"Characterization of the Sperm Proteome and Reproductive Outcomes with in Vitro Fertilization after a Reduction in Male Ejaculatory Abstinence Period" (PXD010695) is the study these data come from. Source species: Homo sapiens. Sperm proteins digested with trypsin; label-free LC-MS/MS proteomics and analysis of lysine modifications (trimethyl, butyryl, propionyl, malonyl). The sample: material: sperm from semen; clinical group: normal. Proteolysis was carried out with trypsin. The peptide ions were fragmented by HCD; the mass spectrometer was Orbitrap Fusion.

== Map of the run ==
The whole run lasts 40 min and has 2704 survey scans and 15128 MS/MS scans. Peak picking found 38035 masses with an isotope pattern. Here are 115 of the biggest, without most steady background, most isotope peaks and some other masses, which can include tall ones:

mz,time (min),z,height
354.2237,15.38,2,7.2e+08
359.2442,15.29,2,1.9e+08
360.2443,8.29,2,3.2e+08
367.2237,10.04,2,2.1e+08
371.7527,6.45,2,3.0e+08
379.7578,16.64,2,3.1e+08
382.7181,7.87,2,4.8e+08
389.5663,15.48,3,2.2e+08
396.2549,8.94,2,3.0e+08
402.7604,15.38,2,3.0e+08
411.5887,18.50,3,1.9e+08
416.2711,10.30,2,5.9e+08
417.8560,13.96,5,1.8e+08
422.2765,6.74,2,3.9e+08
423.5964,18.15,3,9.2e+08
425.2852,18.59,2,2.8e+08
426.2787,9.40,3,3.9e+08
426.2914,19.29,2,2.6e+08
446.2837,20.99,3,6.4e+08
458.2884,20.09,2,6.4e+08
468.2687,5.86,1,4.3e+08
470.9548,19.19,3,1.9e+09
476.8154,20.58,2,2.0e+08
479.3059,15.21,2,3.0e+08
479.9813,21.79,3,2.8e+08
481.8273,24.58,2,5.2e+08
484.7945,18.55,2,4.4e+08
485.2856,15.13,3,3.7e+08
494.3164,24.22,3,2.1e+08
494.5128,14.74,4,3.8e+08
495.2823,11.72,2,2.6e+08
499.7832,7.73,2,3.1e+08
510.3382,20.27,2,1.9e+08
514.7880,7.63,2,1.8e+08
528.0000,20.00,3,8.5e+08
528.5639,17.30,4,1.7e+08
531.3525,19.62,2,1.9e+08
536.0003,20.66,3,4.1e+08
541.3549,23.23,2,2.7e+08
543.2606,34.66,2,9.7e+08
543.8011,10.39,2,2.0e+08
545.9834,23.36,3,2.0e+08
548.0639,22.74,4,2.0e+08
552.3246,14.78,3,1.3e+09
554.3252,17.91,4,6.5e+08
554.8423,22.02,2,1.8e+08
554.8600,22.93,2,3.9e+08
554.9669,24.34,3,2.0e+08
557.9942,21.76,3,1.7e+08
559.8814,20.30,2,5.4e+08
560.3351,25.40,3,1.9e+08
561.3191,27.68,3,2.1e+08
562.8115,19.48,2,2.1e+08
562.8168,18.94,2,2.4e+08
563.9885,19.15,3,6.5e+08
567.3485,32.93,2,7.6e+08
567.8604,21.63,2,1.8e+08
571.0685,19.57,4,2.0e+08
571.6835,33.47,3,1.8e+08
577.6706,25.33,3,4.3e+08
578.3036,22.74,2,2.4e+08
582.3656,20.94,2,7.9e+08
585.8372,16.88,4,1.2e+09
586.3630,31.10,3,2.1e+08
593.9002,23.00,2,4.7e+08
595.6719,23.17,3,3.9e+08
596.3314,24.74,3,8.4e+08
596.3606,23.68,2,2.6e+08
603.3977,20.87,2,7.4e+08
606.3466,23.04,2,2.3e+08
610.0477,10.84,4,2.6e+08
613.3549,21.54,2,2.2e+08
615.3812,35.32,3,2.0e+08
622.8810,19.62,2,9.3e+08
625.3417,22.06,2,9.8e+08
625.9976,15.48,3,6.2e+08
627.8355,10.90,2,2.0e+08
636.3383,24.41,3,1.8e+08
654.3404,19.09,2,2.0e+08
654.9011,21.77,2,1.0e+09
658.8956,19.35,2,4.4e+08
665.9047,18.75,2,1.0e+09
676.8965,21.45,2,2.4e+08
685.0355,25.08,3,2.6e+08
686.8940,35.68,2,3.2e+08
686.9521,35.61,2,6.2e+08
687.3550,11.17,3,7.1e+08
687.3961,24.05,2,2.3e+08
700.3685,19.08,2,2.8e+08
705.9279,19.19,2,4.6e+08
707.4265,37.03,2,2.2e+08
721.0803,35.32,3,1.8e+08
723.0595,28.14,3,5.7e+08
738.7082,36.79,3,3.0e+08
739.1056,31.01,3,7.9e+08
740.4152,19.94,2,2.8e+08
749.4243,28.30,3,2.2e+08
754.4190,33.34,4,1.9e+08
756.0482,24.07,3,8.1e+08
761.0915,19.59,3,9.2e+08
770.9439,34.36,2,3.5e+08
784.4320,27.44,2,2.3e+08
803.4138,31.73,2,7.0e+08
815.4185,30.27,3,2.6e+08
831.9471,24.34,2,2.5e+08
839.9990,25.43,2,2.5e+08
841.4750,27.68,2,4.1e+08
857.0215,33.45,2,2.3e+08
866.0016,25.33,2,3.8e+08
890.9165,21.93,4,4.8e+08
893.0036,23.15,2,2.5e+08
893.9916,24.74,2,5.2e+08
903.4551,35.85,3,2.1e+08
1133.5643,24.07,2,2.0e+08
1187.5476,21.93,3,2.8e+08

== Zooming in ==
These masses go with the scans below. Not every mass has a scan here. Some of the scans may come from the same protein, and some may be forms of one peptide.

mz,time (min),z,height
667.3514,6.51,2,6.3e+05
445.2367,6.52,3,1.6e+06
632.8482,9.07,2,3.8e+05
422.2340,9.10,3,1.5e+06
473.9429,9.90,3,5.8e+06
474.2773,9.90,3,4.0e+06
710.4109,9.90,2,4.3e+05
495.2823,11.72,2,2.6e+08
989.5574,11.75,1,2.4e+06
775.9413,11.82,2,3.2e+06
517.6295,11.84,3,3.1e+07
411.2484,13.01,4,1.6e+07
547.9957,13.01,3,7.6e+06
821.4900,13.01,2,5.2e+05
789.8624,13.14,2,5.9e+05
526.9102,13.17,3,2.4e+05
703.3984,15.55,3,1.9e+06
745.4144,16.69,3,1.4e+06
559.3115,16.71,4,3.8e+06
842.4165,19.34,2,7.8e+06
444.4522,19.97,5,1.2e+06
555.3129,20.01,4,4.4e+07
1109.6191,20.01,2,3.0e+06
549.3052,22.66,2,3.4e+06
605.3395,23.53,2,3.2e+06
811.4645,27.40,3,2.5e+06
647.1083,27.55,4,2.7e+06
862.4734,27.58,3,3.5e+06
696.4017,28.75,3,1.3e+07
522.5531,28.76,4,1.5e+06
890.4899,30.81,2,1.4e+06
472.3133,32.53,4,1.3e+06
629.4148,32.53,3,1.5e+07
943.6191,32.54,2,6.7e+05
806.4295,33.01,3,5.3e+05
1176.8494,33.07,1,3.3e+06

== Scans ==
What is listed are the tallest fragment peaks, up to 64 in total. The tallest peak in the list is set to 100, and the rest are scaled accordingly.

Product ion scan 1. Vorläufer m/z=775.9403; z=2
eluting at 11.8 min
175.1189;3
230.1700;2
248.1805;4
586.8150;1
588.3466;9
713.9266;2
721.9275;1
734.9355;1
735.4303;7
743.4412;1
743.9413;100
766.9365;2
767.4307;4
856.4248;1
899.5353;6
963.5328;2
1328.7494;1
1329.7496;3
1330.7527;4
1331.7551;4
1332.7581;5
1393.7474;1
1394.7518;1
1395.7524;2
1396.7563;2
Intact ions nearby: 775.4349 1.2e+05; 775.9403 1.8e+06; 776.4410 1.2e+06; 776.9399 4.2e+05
Fragment ions:
  175.1189 y1 +R
  588.3466 y5
  963.5328 b5
  899.5353 b5-CH4SO
  743.9413 precursor-CH4SO 2+
  766.9365 precursor-H2O 2+
  767.4307 precursor-NH3 2+
  230.1700 intact tag
Peptide matches:
* [TMT6plex]-GM[Oxidation]K[TMT6plex]GDTVNVR (toss-up)

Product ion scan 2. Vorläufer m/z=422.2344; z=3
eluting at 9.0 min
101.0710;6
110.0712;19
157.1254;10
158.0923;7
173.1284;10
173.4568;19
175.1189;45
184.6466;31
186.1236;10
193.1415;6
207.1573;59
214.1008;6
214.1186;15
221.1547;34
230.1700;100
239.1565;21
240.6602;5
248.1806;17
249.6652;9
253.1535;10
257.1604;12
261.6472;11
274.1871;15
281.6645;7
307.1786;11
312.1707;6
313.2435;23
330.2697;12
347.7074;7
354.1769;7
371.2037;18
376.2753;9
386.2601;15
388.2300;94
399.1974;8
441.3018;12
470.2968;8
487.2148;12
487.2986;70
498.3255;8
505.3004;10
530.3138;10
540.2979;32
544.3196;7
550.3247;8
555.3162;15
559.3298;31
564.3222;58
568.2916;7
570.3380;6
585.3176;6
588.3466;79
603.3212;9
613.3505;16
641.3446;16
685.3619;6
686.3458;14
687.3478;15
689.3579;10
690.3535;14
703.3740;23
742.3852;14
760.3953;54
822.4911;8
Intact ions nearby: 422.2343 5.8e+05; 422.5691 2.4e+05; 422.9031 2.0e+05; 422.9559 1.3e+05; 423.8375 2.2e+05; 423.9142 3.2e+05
Fragment ions:
  175.1189 y1 +R
  274.1871 y2 +V
  388.2300 y3 +N
  487.2986 y4 +V
  588.3466 y5 +T
  703.3740 y6 +D
  760.3953 y7 +G
  559.3298 y8 2+ +K[TMT6plex]
  505.3004 b2 +M[Oxidation]K[TMT6plex]
  253.1535 b2 2+
  281.6645 b3 2+ +G
  158.0923 y1-NH3
  257.1604 y2-NH3
  371.2037 y3-NH3
  570.3380 y5-H2O
  685.3619 y6-H2O
  686.3458 y6-NH3
  742.3852 y7-H2O
  550.3247 y8-H2O 2+
  441.3018 b2-CH4SO
  498.3255 b3-CH4SO
  613.3505 b4-CH4SO
  186.1236 internal VN-CO
  214.1186 internal VN
  530.3138 internal K[TMT6plex]GD
  230.1700 intact tag
Peptide matches:
* M[Oxidation]K[TMT6plex]GDTVNVR (near certain)

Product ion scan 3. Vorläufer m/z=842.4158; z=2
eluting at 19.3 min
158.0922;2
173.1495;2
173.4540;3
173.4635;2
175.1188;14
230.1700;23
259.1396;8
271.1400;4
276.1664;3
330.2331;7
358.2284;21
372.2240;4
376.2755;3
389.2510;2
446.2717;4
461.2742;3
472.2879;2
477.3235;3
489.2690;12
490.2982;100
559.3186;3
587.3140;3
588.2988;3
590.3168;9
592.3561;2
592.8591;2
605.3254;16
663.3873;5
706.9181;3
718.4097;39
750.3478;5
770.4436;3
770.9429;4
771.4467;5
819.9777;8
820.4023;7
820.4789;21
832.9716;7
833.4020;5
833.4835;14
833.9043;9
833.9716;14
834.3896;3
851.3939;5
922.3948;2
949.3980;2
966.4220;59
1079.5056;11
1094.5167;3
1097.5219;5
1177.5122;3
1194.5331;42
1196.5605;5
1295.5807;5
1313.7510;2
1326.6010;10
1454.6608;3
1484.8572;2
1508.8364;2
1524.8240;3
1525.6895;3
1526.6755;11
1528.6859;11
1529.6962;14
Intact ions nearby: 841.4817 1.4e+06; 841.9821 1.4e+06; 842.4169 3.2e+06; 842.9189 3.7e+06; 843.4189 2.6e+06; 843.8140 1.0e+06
Fragment ions:
  175.1188 y1 +R
  276.1664 y2 +T
  389.2510 y3 +L
  490.2982 y4 +T
  605.3254 y5 +N[Deamidated]
  718.4097 y6 +I
  1094.5167 y9 +C[Carbamidomethyl]TD
  1326.6010 y11 +MT
  358.2284 b1 +[TMT6plex]-Q
  489.2690 b2 +M
  590.3168 b3 +T
  750.3478 b4 +C[Carbamidomethyl]
  851.3939 b5 +T
  966.4220 b6 +D
  1079.5056 b7 +I
  1194.5331 b8 +N[Deamidated]
  1295.5807 b9 +T
  158.0922 y1-NH3
  259.1396 y2-NH3
  372.2240 y3-NH3
  472.2879 y4-H2O
  587.3140 y5-H2O
  588.2988 y5-NH3
  949.3980 b6-NH3
  1177.5122 b8-NH3
  330.2331 a1
  461.2742 a2
  833.9043 precursor-NH3 2+
  230.1700 intact tag
Peptide matches:
* [TMT6plex]-QMTC[Carbamidomethyl]TDIN[Deamidated]TLTR (near certain)

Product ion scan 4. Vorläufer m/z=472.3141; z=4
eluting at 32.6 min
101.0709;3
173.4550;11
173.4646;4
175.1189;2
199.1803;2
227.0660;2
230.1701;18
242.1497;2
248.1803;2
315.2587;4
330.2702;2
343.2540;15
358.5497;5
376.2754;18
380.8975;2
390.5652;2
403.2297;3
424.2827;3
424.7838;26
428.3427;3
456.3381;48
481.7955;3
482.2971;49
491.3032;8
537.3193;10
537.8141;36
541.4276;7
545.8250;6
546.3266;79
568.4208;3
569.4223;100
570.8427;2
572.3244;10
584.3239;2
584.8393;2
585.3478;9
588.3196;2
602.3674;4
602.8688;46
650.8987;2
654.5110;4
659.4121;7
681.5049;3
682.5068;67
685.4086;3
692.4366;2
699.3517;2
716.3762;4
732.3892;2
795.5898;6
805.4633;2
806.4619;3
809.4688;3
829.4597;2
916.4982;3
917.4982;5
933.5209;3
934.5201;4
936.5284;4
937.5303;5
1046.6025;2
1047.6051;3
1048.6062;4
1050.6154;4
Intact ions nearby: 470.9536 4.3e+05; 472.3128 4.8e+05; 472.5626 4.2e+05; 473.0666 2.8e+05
Fragment ions:
  376.2754 y1 +K[TMT6plex]
  491.3032 y2 +D
  424.7838 y3 2+ +K[TMT6plex]
  482.2971 y4 2+ +D
  546.3266 y5 2+ +Q
  602.8688 y6 2+ +L
  659.4121 y7 2+ +L
  343.2540 b1 +[TMT6plex]-L
  456.3381 b2 +L
  569.4223 b3 +L
  682.5068 b4 +L
  795.5898 b5 +L
  537.3193 y5-H2O 2+
  537.8141 y5-NH3 2+
  650.8987 y7-NH3 2+
  315.2587 a1
  428.3427 a2
  541.4276 a3
  654.5110 a4
  242.1497 internal LQ
  588.3196 internal DK[TMT6plex]D
  716.3762 internal QDK[TMT6plex]D
  101.0709 immonium Q
  230.1701 intact tag
Peptide matches:
* [TMT6plex]-LLLLLQDK[TMT6plex]DK[TMT6plex] (near certain)

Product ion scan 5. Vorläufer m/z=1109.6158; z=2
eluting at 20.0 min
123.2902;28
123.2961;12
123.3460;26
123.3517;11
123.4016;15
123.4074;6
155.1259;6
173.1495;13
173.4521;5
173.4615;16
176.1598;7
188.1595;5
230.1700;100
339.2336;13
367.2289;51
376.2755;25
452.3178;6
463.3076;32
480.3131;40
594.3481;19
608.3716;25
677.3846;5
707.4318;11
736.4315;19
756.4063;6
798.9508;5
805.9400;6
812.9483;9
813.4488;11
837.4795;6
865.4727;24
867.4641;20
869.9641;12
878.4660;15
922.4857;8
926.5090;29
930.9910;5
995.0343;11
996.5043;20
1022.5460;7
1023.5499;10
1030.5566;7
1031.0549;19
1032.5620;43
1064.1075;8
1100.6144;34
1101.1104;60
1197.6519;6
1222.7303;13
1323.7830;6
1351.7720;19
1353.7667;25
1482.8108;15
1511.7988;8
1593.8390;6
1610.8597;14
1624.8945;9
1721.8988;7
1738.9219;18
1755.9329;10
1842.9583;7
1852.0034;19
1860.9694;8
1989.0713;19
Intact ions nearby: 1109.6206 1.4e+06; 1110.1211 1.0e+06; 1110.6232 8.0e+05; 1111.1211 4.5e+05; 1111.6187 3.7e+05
Fragment ions:
  376.2755 y1 +K[TMT6plex]
  463.3076 y2 +S
  594.3481 y3 +M
  707.4318 y4 +L
  867.4641 y5 +C[Carbamidomethyl]
  996.5043 y6 +E
  1353.7667 y7 +K[TMT6plex]
  677.3846 y7 2+
  1482.8108 y8 +E
  1610.8597 y9 +Q
  805.9400 y9 2+
  1738.9219 y10 +Q
  869.9641 y10 2+
  1852.0034 y11 +L
  926.5090 y11 2+
  367.2289 b1 +[TMT6plex]-H
  480.3131 b2 +L
  608.3716 b3 +Q
  736.4315 b4 +Q
  865.4727 b5 +E
  1222.7303 b6 +K[TMT6plex]
  1351.7720 b7 +E
  1511.7988 b8 +C[Carbamidomethyl]
  756.4063 b8 2+
  1624.8945 b9 +L
  812.9483 b9 2+
  1755.9329 b10 +M
  878.4660 b10 2+
  1842.9583 b11 +S
  1593.8390 y9-NH3
  1721.8988 y10-NH3
  339.2336 a1
  452.3178 a2
  837.4795 a5
  1323.7830 a7
  1100.6144 precursor-H2O 2+
  1101.1104 precursor-NH3 2+
  230.1700 intact tag
  813.4488 b9 2+ iso1
Peptide matches:
* [TMT6plex]-HLQQEK[TMT6plex]EC[Carbamidomethyl]LMSK[TMT6plex] (near certain)

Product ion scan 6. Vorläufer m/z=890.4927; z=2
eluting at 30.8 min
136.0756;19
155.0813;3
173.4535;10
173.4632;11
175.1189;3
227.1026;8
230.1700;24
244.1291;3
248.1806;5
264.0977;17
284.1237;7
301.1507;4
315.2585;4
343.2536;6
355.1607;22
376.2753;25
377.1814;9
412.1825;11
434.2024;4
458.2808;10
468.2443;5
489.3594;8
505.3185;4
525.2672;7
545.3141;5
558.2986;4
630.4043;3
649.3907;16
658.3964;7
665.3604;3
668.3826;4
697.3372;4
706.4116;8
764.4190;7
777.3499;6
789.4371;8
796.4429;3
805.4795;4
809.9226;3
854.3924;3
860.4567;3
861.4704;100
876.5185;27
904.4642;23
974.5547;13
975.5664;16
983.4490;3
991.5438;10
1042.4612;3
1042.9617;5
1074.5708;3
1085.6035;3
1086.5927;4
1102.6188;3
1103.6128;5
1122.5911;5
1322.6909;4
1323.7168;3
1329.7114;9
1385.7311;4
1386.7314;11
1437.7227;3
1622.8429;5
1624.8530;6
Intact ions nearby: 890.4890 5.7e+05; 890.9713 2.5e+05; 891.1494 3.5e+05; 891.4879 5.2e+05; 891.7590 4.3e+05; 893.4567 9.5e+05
Fragment ions:
  376.2753 y1 +K[TMT6plex]
  489.3594 y2 +L
  649.3907 y3 +C[Carbamidomethyl]
  706.4116 y4 +G
  805.4795 y5 +V
  876.5185 y6 +A
  991.5438 y7 +N[Deamidated]
  1122.5911 y8 +M
  1322.6909 y10 +SL
  1437.7227 y11 +D
  343.2536 b1 +[TMT6plex]-I
  458.2808 b2 +D
  545.3141 b3 +S
  658.3964 b4 +L
  789.4371 b5 +M
  904.4642 b6 +N[Deamidated]
  1074.5708 b8 +AV
  315.2585 a1
  630.4043 a4
  230.1700 intact tag
Peptide matches:
* [TMT6plex]-IDSLMN[Deamidated]AVGC[Carbamidomethyl]LK[TMT6plex] (near certain)

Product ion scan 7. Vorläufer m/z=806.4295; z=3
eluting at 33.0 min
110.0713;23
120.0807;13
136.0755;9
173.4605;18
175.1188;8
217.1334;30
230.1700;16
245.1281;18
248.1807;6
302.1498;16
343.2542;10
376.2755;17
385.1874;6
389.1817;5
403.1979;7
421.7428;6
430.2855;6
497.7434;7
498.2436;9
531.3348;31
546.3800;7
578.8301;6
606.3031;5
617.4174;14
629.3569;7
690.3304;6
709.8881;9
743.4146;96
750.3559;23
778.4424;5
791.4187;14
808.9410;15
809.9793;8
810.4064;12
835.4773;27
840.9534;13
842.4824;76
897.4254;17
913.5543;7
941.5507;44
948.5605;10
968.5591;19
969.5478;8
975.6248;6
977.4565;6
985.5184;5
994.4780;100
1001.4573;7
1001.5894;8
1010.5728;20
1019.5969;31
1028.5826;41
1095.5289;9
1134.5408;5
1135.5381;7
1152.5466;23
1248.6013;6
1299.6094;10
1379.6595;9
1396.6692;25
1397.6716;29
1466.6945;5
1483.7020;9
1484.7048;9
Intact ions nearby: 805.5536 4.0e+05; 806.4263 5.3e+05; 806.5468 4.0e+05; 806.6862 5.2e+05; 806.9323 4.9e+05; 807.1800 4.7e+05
Fragment ions: no assignments
Peptide matches: not identified

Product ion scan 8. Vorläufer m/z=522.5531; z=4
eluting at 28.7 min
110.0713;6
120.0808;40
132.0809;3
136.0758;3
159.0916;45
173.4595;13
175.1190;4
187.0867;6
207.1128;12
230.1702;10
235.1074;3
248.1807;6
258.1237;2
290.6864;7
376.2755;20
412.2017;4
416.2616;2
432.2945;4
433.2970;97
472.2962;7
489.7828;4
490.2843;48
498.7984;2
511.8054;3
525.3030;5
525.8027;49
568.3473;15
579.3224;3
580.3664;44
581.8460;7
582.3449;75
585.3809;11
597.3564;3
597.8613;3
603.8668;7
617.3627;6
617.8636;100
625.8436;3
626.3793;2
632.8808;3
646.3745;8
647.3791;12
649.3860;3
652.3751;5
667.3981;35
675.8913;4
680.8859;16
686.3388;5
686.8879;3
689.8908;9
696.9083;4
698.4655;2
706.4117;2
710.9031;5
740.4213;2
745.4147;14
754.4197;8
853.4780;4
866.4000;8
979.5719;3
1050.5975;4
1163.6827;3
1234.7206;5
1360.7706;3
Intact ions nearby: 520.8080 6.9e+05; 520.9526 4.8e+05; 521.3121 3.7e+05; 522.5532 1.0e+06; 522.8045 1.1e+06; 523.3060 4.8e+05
Fragment ions:
  376.2755 y1 +K[TMT6plex]
  433.2970 y2 +G
  580.3664 y3 +F
  290.6864 y3 2+
  667.3981 y4 +S
  853.4780 y5 +W
  490.2843 b4 2+
  1050.5975 b5 +A
  525.8027 b5 2+
  1163.6827 b6 +L
  582.3449 b6 2+
  1234.7206 b7 +A
  617.8636 b7 2+
  710.9031 b8 2+ +W
  754.4197 b9 2+ +S
  649.3860 y4-H2O
  745.4147 b9-H2O 2+
  207.1128 internal SF-CO
  235.1074 internal SF
  258.1237 internal AW
  120.0808 immonium F
  136.0758 immonium Y
  159.0916 immonium W
  230.1702 intact tag
Peptide matches:
* [TMT6plex]-K[TMT6plex]YNDALAWSFGK[TMT6plex] (near certain)

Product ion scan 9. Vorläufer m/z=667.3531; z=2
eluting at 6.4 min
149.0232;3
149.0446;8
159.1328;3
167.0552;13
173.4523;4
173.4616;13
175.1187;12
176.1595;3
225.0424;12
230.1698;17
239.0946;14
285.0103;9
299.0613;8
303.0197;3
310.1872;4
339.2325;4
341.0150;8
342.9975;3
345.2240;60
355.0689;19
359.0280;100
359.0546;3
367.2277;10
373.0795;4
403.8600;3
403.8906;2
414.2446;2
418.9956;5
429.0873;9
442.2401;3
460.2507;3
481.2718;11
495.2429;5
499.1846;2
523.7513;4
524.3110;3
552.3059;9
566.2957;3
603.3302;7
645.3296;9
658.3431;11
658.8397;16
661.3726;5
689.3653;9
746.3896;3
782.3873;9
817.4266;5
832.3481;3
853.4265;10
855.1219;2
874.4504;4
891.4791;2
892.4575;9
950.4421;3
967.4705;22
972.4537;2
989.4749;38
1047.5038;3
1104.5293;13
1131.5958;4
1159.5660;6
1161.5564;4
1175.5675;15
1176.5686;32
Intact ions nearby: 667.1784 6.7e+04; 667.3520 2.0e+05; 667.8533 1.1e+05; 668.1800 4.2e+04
Fragment ions:
  175.1187 y1 +R
  345.2240 y3 +GL
  460.2507 y4 +N[Deamidated]
  645.3296 y7 +GAG
  782.3873 y8 +H
  853.4265 y9 +A
  967.4705 y10 +N
  367.2277 b1 +[TMT6plex]-H
  481.2718 b2 +N
  552.3059 b3 +A
  689.3653 b4 +H
  746.3896 b5 +G
  817.4266 b6 +A
  874.4504 b7 +G
  989.4749 b8 +N[Deamidated]
  495.2429 b8 2+
  523.7513 b9 2+ +G
  442.2401 y4-H2O
  950.4421 y10-NH3
  972.4537 b8-NH3
  339.2325 a1
  524.3110 a3
  661.3726 a4
  658.3431 precursor-H2O 2+
  658.8397 precursor-NH3 2+
  230.1698 intact tag
Peptide matches:
* [TMT6plex]-HNAHGAGN[Deamidated]GLR (near certain)

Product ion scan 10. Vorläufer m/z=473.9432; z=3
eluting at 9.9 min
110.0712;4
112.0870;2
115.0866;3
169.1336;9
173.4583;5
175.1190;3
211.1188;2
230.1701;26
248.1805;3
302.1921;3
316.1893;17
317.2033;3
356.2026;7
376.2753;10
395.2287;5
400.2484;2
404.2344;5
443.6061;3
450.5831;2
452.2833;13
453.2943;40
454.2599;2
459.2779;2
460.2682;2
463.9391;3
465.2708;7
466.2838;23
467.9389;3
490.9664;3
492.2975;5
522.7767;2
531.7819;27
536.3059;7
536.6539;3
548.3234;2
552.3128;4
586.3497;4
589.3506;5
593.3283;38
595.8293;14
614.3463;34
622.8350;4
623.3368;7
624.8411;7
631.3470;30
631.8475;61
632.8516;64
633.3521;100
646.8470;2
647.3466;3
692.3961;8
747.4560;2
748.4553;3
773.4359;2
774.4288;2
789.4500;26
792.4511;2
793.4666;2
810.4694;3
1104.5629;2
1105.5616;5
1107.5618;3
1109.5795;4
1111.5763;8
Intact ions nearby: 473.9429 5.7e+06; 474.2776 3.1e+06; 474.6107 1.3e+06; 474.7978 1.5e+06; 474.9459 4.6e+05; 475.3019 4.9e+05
Fragment ions:
  376.2753 y1 +K[TMT6plex]
  536.3059 y2 +C[Carbamidomethyl]
  593.3283 y3 +G
  692.3961 y4 +V
  789.4500 y5 +P
  395.2287 y5 2+
  552.3128 y8 2+ +SAR
  317.2033 b1 +[TMT6plex]-S
  404.2344 b2 +S
  316.1893 b4 2+ +AR
  522.7767 b8 2+
  614.3463 b4-NH3
  356.2026 b5-NH3 2+
  810.4694 b6-NH3
  467.9389 precursor-H2O 3+
  112.0870 immonium R-NH3
  230.1701 intact tag
Peptide matches:
* [TMT6plex]-SSARPVGC[Carbamidomethyl]K[TMT6plex] (near certain)

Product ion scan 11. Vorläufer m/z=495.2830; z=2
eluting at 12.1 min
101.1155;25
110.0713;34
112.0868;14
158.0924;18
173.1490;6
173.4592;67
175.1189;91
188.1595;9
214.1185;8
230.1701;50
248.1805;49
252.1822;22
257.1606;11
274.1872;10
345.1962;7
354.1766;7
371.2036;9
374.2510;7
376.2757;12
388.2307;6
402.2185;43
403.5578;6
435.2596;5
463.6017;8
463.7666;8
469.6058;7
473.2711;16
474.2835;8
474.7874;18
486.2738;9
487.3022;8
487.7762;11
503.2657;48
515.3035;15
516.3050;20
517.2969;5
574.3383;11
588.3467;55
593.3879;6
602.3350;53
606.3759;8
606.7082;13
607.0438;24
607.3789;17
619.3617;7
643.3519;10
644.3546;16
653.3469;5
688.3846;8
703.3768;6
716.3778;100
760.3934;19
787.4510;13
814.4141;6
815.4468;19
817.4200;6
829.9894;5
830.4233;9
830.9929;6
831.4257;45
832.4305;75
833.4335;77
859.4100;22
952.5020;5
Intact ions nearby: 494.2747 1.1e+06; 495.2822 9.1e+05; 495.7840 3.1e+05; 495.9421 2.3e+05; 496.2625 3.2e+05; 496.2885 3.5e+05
Compared with scan 2, the neutral mass is about 275.13 Da lighter. Shared peaks include scan 2's y1, y2, y3, y4, y5 and y6.
Fragment ions:
  175.1189 y1 +R
  274.1872 y2 +V
  388.2307 y3 +N
  487.3022 y4 +V
  588.3467 y5 +T
  703.3768 y6 +D
  402.2185 b2 +[TMT6plex]-GD
  503.2657 b3 +T
  602.3350 b4 +V
  716.3778 b5 +N
  815.4468 b6 +V
  158.0924 y1-NH3
  257.1606 y2-NH3
  371.2036 y3-NH3
  574.3383 a4
  688.3846 a5
  787.4510 a6
  486.2738 precursor-H2O 2+
  112.0868 immonium R-NH3
  230.1701 intact tag
Peptide matches:
* [TMT6plex]-GDTVNVR (near certain)

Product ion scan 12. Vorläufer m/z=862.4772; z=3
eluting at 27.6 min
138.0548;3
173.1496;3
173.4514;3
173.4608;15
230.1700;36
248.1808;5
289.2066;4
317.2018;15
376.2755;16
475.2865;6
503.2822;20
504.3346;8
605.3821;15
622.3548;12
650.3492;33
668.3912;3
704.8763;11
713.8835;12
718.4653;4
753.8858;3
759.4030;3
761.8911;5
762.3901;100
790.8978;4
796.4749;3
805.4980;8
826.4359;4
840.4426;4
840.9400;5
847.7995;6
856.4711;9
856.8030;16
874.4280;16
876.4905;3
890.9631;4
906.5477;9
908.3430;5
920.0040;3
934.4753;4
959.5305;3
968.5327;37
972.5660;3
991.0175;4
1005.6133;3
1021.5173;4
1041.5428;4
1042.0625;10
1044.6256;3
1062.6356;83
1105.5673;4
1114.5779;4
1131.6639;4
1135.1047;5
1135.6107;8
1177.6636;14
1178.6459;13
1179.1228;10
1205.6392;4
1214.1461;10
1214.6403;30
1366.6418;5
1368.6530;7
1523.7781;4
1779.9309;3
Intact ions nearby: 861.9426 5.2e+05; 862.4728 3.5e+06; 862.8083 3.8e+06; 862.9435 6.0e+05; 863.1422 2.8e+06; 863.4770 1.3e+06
Fragment ions:
  376.2755 y1 +K[TMT6plex]
  504.3346 y2 +Q
  605.3821 y3 +T
  718.4653 y4 +L
  805.4980 y5 +S
  906.5477 y6 +T
  1005.6133 y7 +V
  1062.6356 y8 +G
  1177.6636 y9 +N[Deamidated]
  796.4749 y11 2+ +GK[TMT6plex]
  876.4905 y12 2+ +C[Carbamidomethyl]
  920.0040 y13 2+ +S
  968.5327 y14 2+ +P
  1042.0625 y15 2+ +F
  1135.1047 y16 2+ +W
  317.2018 b1 +[TMT6plex]-S
  503.2822 b2 +W
  650.3492 b3 +F
  704.8763 b8 2+
  1523.7781 b9 +N[Deamidated]
  762.3901 b9 2+
  790.8978 b10 2+ +G
  840.4426 b11 2+ +V
  890.9631 b12 2+ +T
  934.4753 b13 2+ +S
  991.0175 b14 2+ +L
  1041.5428 b15 2+ +T
  1105.5673 b16 2+ +Q
  1044.6256 y8-H2O
  959.5305 y14-H2O 2+
  289.2066 a1
  475.2865 a2
  622.3548 a3
  856.4711 precursor-H2O 3+
  856.8030 precursor-NH3 3+
  759.4030 internal PSC[Carbamidomethyl]GK[TMT6plex]
  874.4280 internal PSC[Carbamidomethyl]GK[TMT6plex]N[Deamidated]
  230.1700 intact tag
  840.9400 b11 2+ iso1
  1135.6107 y16 2+ iso1
Peptide matches:
* [TMT6plex]-SWFPSC[Carbamidomethyl]GK[TMT6plex]N[Deamidated]GVTSLTQK[TMT6plex] (very likely)

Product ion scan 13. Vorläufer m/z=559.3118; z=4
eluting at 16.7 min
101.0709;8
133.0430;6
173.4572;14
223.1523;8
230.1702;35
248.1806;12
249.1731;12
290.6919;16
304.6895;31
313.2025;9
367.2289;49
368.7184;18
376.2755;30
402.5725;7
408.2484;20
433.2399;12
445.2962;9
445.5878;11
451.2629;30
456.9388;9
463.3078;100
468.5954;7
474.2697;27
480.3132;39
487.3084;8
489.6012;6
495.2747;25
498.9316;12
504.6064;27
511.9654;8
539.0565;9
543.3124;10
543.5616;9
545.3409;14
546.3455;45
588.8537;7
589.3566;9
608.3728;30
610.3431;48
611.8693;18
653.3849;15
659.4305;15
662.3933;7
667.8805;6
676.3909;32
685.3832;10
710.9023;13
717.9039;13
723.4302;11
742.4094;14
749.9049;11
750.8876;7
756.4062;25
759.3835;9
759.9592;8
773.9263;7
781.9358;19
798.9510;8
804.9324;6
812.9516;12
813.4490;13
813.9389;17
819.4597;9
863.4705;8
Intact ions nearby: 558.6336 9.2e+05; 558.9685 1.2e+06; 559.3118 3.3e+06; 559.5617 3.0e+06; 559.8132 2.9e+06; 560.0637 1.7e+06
Compared with scan 5, the neutral mass is about 16.00 Da heavier. Shared peaks include that scan's b1, b2, b3, b8 2+, b9 2+, y1 and y2. Moved by the same mass, divided by the ion's charge: that scan's y3 to 610.3431, y4 to 723.4302, y7 2+ to 685.3832, y9 2+ to 813.9389.
Fragment ions:
  376.2755 y1 +K[TMT6plex]
  463.3078 y2 +S
  610.3431 y3 +M[Oxidation]
  723.4302 y4 +L
  685.3832 y7 2+ +K[TMT6plex]EC[Carbamidomethyl]
  749.9049 y8 2+ +E
  813.9389 y9 2+ +Q
  367.2289 b1 +[TMT6plex]-H
  480.3132 b2 +L
  608.3728 b3 +Q
  304.6895 b3 2+
  368.7184 b4 2+ +Q
  433.2399 b5 2+ +E
  611.8693 b6 2+ +K[TMT6plex]
  408.2484 b6 3+
  676.3909 b7 2+ +E
  451.2629 b7 3+
  756.4062 b8 2+ +C[Carbamidomethyl]
  504.6064 b8 3+
  812.9516 b9 2+ +L
  445.2962 y2-H2O
  223.1523 y2-H2O 2+
  546.3455 y3-CH4SO
  659.4305 y4-CH4SO
  819.4597 y5-CH4SO
  653.3849 y7-CH4SO 2+
  717.9039 y8-CH4SO 2+
  781.9358 y9-CH4SO 2+
  804.9324 y9-H2O 2+
  667.8805 b7-NH3 2+
  543.3124 precursor-CH4SO 4+
  487.3084 internal EK[TMT6plex]
  101.0709 immonium Q
  133.0430 immonium C(cam)
  230.1702 intact tag
  543.5616 precursor-CH4SO 4+ iso1
  813.4490 b9 2+ iso1
Peptide matches:
* [TMT6plex]-HLQQEK[TMT6plex]EC[Carbamidomethyl]LM[Oxidation]SK[TMT6plex] (near certain)

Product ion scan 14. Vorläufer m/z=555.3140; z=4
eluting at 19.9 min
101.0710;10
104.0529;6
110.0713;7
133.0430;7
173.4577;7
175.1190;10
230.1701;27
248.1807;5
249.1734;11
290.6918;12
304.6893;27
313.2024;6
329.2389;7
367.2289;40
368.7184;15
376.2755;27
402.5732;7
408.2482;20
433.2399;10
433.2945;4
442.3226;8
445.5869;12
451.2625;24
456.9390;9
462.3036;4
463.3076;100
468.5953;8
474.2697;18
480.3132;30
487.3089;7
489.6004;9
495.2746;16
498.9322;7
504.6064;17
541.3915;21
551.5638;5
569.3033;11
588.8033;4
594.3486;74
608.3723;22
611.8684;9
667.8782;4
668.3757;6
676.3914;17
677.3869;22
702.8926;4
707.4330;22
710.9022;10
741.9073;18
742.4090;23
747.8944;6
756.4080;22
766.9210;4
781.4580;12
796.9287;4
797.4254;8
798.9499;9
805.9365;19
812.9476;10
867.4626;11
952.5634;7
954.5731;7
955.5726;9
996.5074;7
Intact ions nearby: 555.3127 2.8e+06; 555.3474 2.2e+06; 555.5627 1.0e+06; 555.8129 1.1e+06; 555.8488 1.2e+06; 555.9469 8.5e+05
Same neutral mass as scan 5, at another charge and at about the same time. Recurring here: scan 5's y1, y2, y3, y4, y5, y6, y7 2+ and y9 2+.
Fragment ions:
  376.2755 y1 +K[TMT6plex]
  463.3076 y2 +S
  594.3486 y3 +M
  707.4330 y4 +L
  867.4626 y5 +C[Carbamidomethyl]
  996.5074 y6 +E
  677.3869 y7 2+ +K[TMT6plex]
  741.9073 y8 2+ +E
  805.9365 y9 2+ +Q
  367.2289 b1 +[TMT6plex]-H
  480.3132 b2 +L
  608.3723 b3 +Q
  304.6893 b3 2+
  368.7184 b4 2+ +Q
  433.2399 b5 2+ +E
  611.8684 b6 2+ +K[TMT6plex]
  408.2482 b6 3+
  676.3914 b7 2+ +E
  451.2625 b7 3+
  756.4080 b8 2+ +C[Carbamidomethyl]
  504.6064 b8 3+
  812.9476 b9 2+ +L
  668.3757 y7-H2O 2+
  796.9287 y9-H2O 2+
  797.4254 y9-NH3 2+
  462.3036 b2-H2O
  667.8782 b7-NH3 2+
  747.8944 b8-NH3 2+
  487.3089 internal EK[TMT6plex]
  101.0710 immonium Q
  104.0529 immonium M
  110.0713 immonium H
  133.0430 immonium C(cam)
  230.1701 intact tag
  742.4090 y8 2+ iso1
Peptide matches:
* [TMT6plex]-HLQQEK[TMT6plex]EC[Carbamidomethyl]LMSK[TMT6plex] (near certain)

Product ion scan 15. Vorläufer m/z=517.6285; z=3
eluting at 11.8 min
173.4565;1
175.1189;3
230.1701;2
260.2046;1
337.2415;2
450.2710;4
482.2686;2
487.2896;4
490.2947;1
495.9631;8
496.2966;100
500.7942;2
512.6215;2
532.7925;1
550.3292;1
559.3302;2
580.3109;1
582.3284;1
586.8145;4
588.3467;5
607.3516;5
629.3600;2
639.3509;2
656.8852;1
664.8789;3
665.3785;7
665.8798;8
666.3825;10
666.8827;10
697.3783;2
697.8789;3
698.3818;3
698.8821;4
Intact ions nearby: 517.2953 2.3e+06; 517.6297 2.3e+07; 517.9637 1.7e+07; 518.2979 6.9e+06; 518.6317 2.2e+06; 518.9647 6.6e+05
Compared with scan 2, this peptide measures about 286.18 Da heavier. Shared peaks include scan 2's y1, y5 and y8 2+.
Fragment ions:
  175.1189 y1 +R
  588.3467 y5
  559.3302 y8 2+ +K[TMT6plex]GD
  482.2686 b5 2+
  532.7925 b6 2+ +T
  582.3284 b7 2+ +V
  639.3509 b8 2+ +N
  550.3292 y8-H2O 2+
  496.2966 precursor-CH4SO 3+
  230.1701 intact tag
Peptide matches:
* [TMT6plex]-GM[Oxidation]K[TMT6plex]GDTVNVR (very likely)

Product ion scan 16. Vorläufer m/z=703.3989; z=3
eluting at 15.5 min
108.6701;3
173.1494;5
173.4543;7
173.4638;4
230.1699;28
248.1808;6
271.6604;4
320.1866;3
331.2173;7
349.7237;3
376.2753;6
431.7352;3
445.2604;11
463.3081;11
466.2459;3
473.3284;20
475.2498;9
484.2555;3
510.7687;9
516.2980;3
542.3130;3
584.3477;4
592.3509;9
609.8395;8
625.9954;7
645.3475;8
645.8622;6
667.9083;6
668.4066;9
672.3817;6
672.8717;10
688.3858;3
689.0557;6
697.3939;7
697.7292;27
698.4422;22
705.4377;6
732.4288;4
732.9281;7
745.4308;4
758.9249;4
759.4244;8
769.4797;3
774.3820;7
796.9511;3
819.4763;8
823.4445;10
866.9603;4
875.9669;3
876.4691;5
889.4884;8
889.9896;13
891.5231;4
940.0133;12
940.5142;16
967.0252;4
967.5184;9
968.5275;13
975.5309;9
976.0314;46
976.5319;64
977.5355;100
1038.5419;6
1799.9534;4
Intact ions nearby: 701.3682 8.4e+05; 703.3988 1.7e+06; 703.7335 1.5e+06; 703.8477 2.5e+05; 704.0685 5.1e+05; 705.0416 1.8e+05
Fragment ions:
  376.2753 y1 +K[TMT6plex]
  463.3081 y2 +S
  592.3509 y3 +E
  705.4377 y4 +I
  819.4763 y5 +N
  667.9083 y8 2+ +SK[TMT6plex]A
  732.4288 y9 2+ +E
  796.9511 y10 2+ +E
  889.4884 y12 2+ +GQ
  331.2173 b1 +[TMT6plex]-T
  516.2980 b3 +GQ
  645.3475 b4 +E
  774.3820 b5 +E
  609.8395 b7 2+ +SK[TMT6plex]
  758.9249 b10 2+ +ANI
  823.4445 b11 2+ +E
  866.9603 b12 2+ +S
  697.3939 precursor-H2O 3+
  697.7292 precursor-NH3 3+
  230.1699 intact tag
  668.4066 y8 2+ iso1
  732.9281 y9 2+ iso1
  889.9896 y12 2+ iso1
Peptide matches:
* [TMT6plex]-TGQEESK[TMT6plex]ANIESK[TMT6plex] (near certain)

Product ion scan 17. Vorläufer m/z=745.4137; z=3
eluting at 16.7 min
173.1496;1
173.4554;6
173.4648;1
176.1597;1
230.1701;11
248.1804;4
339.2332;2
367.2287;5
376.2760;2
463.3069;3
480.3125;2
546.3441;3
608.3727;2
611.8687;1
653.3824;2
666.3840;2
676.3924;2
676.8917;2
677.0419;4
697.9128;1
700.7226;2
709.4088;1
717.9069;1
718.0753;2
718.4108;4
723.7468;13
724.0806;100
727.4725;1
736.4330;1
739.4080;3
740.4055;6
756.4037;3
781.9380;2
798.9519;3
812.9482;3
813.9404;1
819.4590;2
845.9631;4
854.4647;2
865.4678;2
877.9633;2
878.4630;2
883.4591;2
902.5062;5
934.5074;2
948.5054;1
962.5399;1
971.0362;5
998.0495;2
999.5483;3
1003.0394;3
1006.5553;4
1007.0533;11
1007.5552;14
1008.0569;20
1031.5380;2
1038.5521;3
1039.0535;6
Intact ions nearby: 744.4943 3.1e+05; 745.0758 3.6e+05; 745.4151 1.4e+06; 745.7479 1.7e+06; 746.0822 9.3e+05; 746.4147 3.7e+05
The same neutral mass as scan 13, in a different charge state and at about the same time. Recurring here: that scan's b3, b6 2+, b7 2+, b8 2+, b9 2+, y1, y2 and y9 2+.
Fragment ions:
  376.2760 y1 +K[TMT6plex]
  463.3069 y2 +S
  883.4591 y5 +C[Carbamidomethyl]LM[Oxidation]
  813.9404 y9 2+
  877.9633 y10 2+ +Q
  934.5074 y11 2+ +L
  367.2287 b1 +[TMT6plex]-H
  480.3125 b2 +L
  608.3727 b3 +Q
  736.4330 b4 +Q
  865.4678 b5 +E
  611.8687 b6 2+ +K[TMT6plex]
  676.3924 b7 2+ +E
  756.4037 b8 2+ +C[Carbamidomethyl]
  812.9482 b9 2+ +L
  546.3441 y3-CH4SO
  819.4590 y5-CH4SO
  948.5054 y6-CH4SO
  781.9380 y9-CH4SO 2+
  845.9631 y10-CH4SO 2+
  902.5062 y11-CH4SO 2+
  718.4108 b4-H2O
  339.2332 a1
  724.0806 precursor-CH4SO 3+
  739.4080 precursor-H2O 3+
  230.1701 intact tag
  676.8917 b7 2+ iso1
  878.4630 y10 2+ iso1
Peptide matches:
* [TMT6plex]-HLQQEK[TMT6plex]EC[Carbamidomethyl]LM[Oxidation]SK[TMT6plex] (very likely)

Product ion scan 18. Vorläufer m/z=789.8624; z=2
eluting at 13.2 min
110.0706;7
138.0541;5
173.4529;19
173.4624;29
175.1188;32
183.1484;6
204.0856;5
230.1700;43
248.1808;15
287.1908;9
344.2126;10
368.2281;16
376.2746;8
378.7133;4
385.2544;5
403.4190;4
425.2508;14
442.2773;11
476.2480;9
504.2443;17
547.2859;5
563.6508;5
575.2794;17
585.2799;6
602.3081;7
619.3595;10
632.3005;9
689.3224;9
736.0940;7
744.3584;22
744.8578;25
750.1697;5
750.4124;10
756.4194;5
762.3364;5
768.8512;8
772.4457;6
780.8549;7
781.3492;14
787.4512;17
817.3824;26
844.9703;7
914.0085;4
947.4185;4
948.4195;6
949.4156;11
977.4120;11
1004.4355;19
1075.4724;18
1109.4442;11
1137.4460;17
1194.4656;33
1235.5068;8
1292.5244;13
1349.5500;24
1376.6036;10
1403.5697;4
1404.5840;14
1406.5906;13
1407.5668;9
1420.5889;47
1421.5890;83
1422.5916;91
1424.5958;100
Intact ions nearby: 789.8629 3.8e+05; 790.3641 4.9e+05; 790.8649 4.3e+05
Fragment ions:
  175.1188 y1 +R
  385.2544 y3 +PL
  442.2773 y4 +G
  602.3081 y5 +C[Carbamidomethyl]
  762.3364 y6 +C[Carbamidomethyl]
  947.4185 y8 +GQ
  1004.4355 y9 +G
  1075.4724 y10 +A
  1235.5068 y11 +C[Carbamidomethyl]
  1292.5244 y12 +G
  287.1908 b1 +[TMT6plex]-G
  344.2126 b2 +G
  504.2443 b3 +C[Carbamidomethyl]
  575.2794 b4 +A
  632.3005 b5 +G
  689.3224 b6 +G
  817.3824 b7 +Q
  977.4120 b8 +C[Carbamidomethyl]
  1137.4460 b9 +C[Carbamidomethyl]
  1194.4656 b10 +G
  368.2281 y3-NH3
  425.2508 y4-NH3
  585.2799 y5-NH3
  476.2480 a3
  547.2859 a4
  949.4156 a8
  1109.4442 a9
  780.8549 precursor-H2O 2+
  781.3492 precursor-NH3 2+
  230.1700 intact tag
Peptide matches:
* [TMT6plex]-GGC[Carbamidomethyl]AGGQC[Carbamidomethyl]C[Carbamidomethyl]GPLR (near certain)

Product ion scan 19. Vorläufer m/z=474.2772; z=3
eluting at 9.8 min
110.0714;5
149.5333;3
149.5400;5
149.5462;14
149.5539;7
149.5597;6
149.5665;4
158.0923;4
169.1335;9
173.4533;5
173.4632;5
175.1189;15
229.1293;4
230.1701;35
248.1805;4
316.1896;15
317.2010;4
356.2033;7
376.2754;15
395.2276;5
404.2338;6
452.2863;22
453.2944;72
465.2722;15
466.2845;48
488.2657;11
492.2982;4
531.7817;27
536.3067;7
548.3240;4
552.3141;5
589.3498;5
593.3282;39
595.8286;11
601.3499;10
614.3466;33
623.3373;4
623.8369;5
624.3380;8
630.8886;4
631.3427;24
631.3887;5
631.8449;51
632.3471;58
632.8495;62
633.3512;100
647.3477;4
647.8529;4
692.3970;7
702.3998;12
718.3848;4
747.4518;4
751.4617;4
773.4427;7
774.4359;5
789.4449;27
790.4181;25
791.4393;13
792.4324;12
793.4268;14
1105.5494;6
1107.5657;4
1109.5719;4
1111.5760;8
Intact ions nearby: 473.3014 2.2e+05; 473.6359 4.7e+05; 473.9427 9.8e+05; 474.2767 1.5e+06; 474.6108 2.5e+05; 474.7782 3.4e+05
Fragment ions:
  376.2754 y1 +K[TMT6plex]
  536.3067 y2 +C[Carbamidomethyl]
  593.3282 y3 +G
  692.3970 y4 +V
  789.4449 y5 +P
  395.2276 y5 2+
  552.3141 y8 2+ +SAR
  317.2010 b1 +[TMT6plex]-S
  404.2338 b2 +S
  316.1896 b4 2+ +AR
  614.3466 b4-NH3
  356.2033 b5-NH3 2+
  230.1701 intact tag
Peptide matches:
* [TMT6plex]-SSARPVGC[Carbamidomethyl]K[TMT6plex] via the M+1 peak (near certain)

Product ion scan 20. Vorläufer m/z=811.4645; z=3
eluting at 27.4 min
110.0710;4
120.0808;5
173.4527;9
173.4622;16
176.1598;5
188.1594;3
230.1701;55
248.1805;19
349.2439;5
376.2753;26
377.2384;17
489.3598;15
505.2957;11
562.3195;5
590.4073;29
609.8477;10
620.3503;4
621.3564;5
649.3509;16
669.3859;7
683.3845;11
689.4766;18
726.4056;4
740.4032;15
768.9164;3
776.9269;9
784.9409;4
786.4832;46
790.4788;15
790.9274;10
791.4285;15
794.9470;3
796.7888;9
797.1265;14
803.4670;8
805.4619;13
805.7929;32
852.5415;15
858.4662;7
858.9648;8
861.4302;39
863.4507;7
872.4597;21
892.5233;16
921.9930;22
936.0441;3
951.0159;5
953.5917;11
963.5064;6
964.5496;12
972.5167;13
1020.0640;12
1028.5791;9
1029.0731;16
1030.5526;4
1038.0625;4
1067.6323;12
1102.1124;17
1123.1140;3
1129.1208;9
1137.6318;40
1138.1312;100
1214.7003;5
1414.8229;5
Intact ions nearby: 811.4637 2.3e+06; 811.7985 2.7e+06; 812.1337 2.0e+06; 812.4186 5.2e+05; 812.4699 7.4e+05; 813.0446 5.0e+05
Fragment ions:
  376.2753 y1 +K[TMT6plex]
  489.3598 y2 +L
  590.4073 y3 +T
  689.4766 y4 +V
  852.5415 y5 +Y
  953.5917 y6 +T
  1067.6323 y7 +N
  1214.7003 y8 +F
  786.4832 y9 2+ +K[TMT6plex]
  892.5233 y11 2+ +PD
  936.0441 y12 2+ +S
  964.5496 y13 2+ +G
  1028.5791 y14 2+ +Q
  377.2384 b1 +[TMT6plex]-F
  505.2957 b2 +Q
  562.3195 b3 +G
  649.3509 b4 +S
  861.4302 b6 +PD
  609.8477 b7 2+ +K[TMT6plex]
  683.3845 b8 2+ +F
  740.4032 b9 2+ +N
  790.9274 b10 2+ +T
  872.4597 b11 2+ +Y
  921.9930 b12 2+ +V
  972.5167 b13 2+ +T
  863.4507 b11-H2O 2+
  963.5064 b13-H2O 2+
  1020.0640 b14-H2O 2+
  349.2439 a1
  621.3564 a4
  805.4619 precursor-H2O 3+
  805.7929 precursor-NH3 3+
  120.0808 immonium F
  230.1701 intact tag
  791.4285 b10 2+ iso1
  1029.0731 y14 2+ iso1
Peptide matches:
* [TMT6plex]-FQGSPDK[TMT6plex]FNTYVTLK[TMT6plex] (near certain)

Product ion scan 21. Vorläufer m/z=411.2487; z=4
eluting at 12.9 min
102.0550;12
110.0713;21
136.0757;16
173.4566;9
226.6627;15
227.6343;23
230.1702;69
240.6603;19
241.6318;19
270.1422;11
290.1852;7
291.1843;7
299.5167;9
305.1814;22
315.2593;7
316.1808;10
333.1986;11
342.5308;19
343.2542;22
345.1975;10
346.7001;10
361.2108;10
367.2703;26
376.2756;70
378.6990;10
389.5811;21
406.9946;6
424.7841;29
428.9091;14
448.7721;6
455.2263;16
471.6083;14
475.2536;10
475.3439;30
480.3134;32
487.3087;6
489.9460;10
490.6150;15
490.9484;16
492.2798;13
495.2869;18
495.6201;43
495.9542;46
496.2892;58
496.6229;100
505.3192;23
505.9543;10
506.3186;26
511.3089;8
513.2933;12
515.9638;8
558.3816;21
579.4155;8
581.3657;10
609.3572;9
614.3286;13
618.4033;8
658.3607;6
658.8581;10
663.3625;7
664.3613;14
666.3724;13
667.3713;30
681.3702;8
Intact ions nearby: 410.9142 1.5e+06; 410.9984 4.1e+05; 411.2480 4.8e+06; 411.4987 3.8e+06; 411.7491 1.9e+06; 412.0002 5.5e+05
Fragment ions:
  376.2756 y1 +K[TMT6plex]
  367.2703 y2 2+ +K[TMT6plex]
  424.7841 y3 2+ +D
  506.3186 y4 2+ +Y
  361.2108 b1 +[TMT6plex]-M
  475.2536 b2 +N
  316.1808 b3 2+ +R
  455.2263 b5 2+ +YD
  614.3286 b3-NH3
  406.9946 precursor-NH3 4+
  136.0757 immonium Y
  230.1702 intact tag
Peptide matches:
* [TMT6plex]-MNRYDK[TMT6plex]K[TMT6plex] (near certain)

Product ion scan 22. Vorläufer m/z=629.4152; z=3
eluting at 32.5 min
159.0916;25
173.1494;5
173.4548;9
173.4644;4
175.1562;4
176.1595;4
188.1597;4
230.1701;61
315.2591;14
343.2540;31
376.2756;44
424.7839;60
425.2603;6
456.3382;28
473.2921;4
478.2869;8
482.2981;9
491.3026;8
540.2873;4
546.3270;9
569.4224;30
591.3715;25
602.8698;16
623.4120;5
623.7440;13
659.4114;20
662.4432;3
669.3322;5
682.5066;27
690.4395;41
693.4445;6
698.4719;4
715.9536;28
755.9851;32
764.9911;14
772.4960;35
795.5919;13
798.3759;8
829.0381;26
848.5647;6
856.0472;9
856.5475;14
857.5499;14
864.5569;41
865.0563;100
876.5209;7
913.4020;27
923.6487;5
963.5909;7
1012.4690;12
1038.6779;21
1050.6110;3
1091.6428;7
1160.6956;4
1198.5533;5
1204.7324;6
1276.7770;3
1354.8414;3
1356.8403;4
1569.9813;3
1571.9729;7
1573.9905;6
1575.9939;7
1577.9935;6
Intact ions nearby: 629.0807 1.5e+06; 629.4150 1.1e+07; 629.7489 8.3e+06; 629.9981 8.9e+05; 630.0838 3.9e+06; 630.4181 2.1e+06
The same neutral mass as scan 4, in a different charge state and at about the same time. Shared peaks include scan 4's b5, y1, y2, y3 2+, y4 2+, y5 2+, y6 2+ and y7 2+.
Fragment ions:
  376.2756 y1 +K[TMT6plex]
  491.3026 y2 +D
  848.5647 y3 +K[TMT6plex]
  424.7839 y3 2+
  963.5909 y4 +D
  482.2981 y4 2+
  1091.6428 y5 +Q
  546.3270 y5 2+
  1204.7324 y6 +L
  602.8698 y6 2+
  659.4114 y7 2+ +L
  715.9536 y8 2+ +L
  772.4960 y9 2+ +L
  343.2540 b1 +[TMT6plex]-L
  456.3382 b2 +L
  569.4224 b3 +L
  682.5066 b4 +L
  795.5919 b5 +L
  923.6487 b6 +Q
  1038.6779 b7 +D
  698.4719 b8 2+ +K[TMT6plex]
  755.9851 b9 2+ +D
  473.2921 y2-H2O
  315.2591 a1
  623.4120 precursor-H2O 3+
  623.7440 precursor-NH3 3+
  230.1701 intact tag
Peptide matches:
* [TMT6plex]-LLLLLQDK[TMT6plex]DK[TMT6plex] (near certain)

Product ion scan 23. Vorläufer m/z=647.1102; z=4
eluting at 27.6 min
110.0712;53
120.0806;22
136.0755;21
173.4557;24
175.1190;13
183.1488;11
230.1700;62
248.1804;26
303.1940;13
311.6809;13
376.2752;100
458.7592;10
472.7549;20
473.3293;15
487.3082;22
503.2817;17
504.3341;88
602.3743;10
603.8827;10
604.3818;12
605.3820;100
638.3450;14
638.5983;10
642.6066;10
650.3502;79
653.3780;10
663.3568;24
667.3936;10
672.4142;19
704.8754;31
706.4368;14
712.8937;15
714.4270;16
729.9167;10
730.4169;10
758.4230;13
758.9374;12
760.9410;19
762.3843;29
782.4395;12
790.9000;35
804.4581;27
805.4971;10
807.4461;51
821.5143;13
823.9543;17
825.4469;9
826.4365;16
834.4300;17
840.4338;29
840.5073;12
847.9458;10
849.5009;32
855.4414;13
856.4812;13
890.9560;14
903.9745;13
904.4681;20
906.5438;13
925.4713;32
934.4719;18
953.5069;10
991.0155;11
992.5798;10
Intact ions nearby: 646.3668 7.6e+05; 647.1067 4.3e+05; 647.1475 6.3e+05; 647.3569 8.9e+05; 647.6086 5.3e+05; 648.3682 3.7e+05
Same neutral mass as scan 12, at another charge and at about the same time. Shared peaks include that scan's b12 2+, b13 2+, b14 2+, y1, y2, y3, y5 and y6.
Fragment ions:
  376.2752 y1 +K[TMT6plex]
  504.3341 y2 +Q
  605.3820 y3 +T
  303.1940 y3 2+
  805.4971 y5 +SL
  906.5438 y6 +T
  503.2817 b2 +[TMT6plex]-SW
  650.3502 b3 +F
  834.4300 b5 +PS
  704.8754 b8 2+ +C[Carbamidomethyl]GK[TMT6plex]
  762.3843 b9 2+ +N[Deamidated]
  790.9000 b10 2+ +G
  840.4338 b11 2+ +V
  890.9560 b12 2+ +T
  934.4719 b13 2+ +S
  991.0155 b14 2+ +L
  487.3082 y2-NH3
  925.4713 b13-H2O 2+
  642.6066 precursor-H2O 4+
  120.0806 immonium F
  230.1700 intact tag
Peptide matches:
* [TMT6plex]-SWFPSC[Carbamidomethyl]GK[TMT6plex]N[Deamidated]GVTSLTQK[TMT6plex] (very likely)

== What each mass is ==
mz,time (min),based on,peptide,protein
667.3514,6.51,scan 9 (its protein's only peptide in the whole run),[TMT6plex]-HNAHGAGN[Deamidated]GLR,PPM1B (rests on one peptide)
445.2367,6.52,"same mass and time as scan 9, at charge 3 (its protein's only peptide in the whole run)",[TMT6plex]-HNAHGAGN[Deamidated]GLR,PPM1B (rests on one peptide)
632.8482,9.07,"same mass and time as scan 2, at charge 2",M[Oxidation]K[TMT6plex]GDTVNVR,ODF2
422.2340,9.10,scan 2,M[Oxidation]K[TMT6plex]GDTVNVR,ODF2
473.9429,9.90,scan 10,[TMT6plex]-SSARPVGC[Carbamidomethyl]K[TMT6plex],ODF2
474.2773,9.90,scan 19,[TMT6plex]-SSARPVGC[Carbamidomethyl]K[TMT6plex] via the M+1 peak,ODF2
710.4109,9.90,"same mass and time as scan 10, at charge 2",[TMT6plex]-SSARPVGC[Carbamidomethyl]K[TMT6plex],ODF2
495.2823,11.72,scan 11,[TMT6plex]-GDTVNVR,ODF2
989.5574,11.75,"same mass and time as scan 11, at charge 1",[TMT6plex]-GDTVNVR,ODF2
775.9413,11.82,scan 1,[TMT6plex]-GM[Oxidation]K[TMT6plex]GDTVNVR (uncertain),"ODF2, if the peptide is right"
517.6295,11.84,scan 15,[TMT6plex]-GM[Oxidation]K[TMT6plex]GDTVNVR,ODF2
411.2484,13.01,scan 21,[TMT6plex]-MNRYDK[TMT6plex]K[TMT6plex],ODF2
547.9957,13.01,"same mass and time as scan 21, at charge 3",[TMT6plex]-MNRYDK[TMT6plex]K[TMT6plex],ODF2
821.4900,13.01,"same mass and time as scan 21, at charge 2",[TMT6plex]-MNRYDK[TMT6plex]K[TMT6plex],ODF2
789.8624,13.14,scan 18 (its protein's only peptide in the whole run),[TMT6plex]-GGC[Carbamidomethyl]AGGQC[Carbamidomethyl]C[Carbamidomethyl]GPLR,SLIT2 (rests on one peptide)
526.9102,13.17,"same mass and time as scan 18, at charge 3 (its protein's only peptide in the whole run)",[TMT6plex]-GGC[Carbamidomethyl]AGGQC[Carbamidomethyl]C[Carbamidomethyl]GPLR,SLIT2 (rests on one peptide)
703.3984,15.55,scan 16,[TMT6plex]-TGQEESK[TMT6plex]ANIESK[TMT6plex],ADAM30
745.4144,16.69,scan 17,[TMT6plex]-HLQQEK[TMT6plex]EC[Carbamidomethyl]LM[Oxidation]SK[TMT6plex],ODF2
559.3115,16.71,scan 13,[TMT6plex]-HLQQEK[TMT6plex]EC[Carbamidomethyl]LM[Oxidation]SK[TMT6plex],ODF2
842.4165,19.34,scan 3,[TMT6plex]-QMTC[Carbamidomethyl]TDIN[Deamidated]TLTR,ODF2
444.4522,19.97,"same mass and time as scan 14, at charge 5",[TMT6plex]-HLQQEK[TMT6plex]EC[Carbamidomethyl]LMSK[TMT6plex],ODF2
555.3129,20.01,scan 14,[TMT6plex]-HLQQEK[TMT6plex]EC[Carbamidomethyl]LMSK[TMT6plex],ODF2
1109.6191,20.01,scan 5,[TMT6plex]-HLQQEK[TMT6plex]EC[Carbamidomethyl]LMSK[TMT6plex],ODF2
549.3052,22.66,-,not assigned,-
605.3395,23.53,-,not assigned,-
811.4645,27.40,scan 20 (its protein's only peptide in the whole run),[TMT6plex]-FQGSPDK[TMT6plex]FNTYVTLK[TMT6plex],UNC13B (rests on one peptide)
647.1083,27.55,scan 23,[TMT6plex]-SWFPSC[Carbamidomethyl]GK[TMT6plex]N[Deamidated]GVTSLTQK[TMT6plex],a variant or close relative of ODF2
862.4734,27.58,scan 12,[TMT6plex]-SWFPSC[Carbamidomethyl]GK[TMT6plex]N[Deamidated]GVTSLTQK[TMT6plex],a variant or close relative of ODF2
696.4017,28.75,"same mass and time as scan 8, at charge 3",[TMT6plex]-K[TMT6plex]YNDALAWSFGK[TMT6plex],ADAM30
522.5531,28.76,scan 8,[TMT6plex]-K[TMT6plex]YNDALAWSFGK[TMT6plex],ADAM30
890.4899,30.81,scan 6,[TMT6plex]-IDSLMN[Deamidated]AVGC[Carbamidomethyl]LK[TMT6plex],ODF2
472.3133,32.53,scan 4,[TMT6plex]-LLLLLQDK[TMT6plex]DK[TMT6plex],ODF2
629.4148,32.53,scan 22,[TMT6plex]-LLLLLQDK[TMT6plex]DK[TMT6plex],ODF2
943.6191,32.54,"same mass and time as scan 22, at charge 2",[TMT6plex]-LLLLLQDK[TMT6plex]DK[TMT6plex],ODF2
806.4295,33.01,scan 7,not assigned,-
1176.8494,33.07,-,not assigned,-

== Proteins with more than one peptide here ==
- Scans 2, 3, 4, 5, 6, 10, 11, 12, 13, 14, 15, 17, 19, 21, 22 and 23: 10 peptides of Outer dense fiber protein 2 (ODF2, Q5BJF6) or of its close relatives. Scan 1 may belong here too.
- Scans 8 and 16: 2 peptides of Disintegrin and metalloproteinase domain-containing protein 30 (ADAM30, Q9UKF2). These scans cover residues 300-311 and 766-778 of its 790 residues.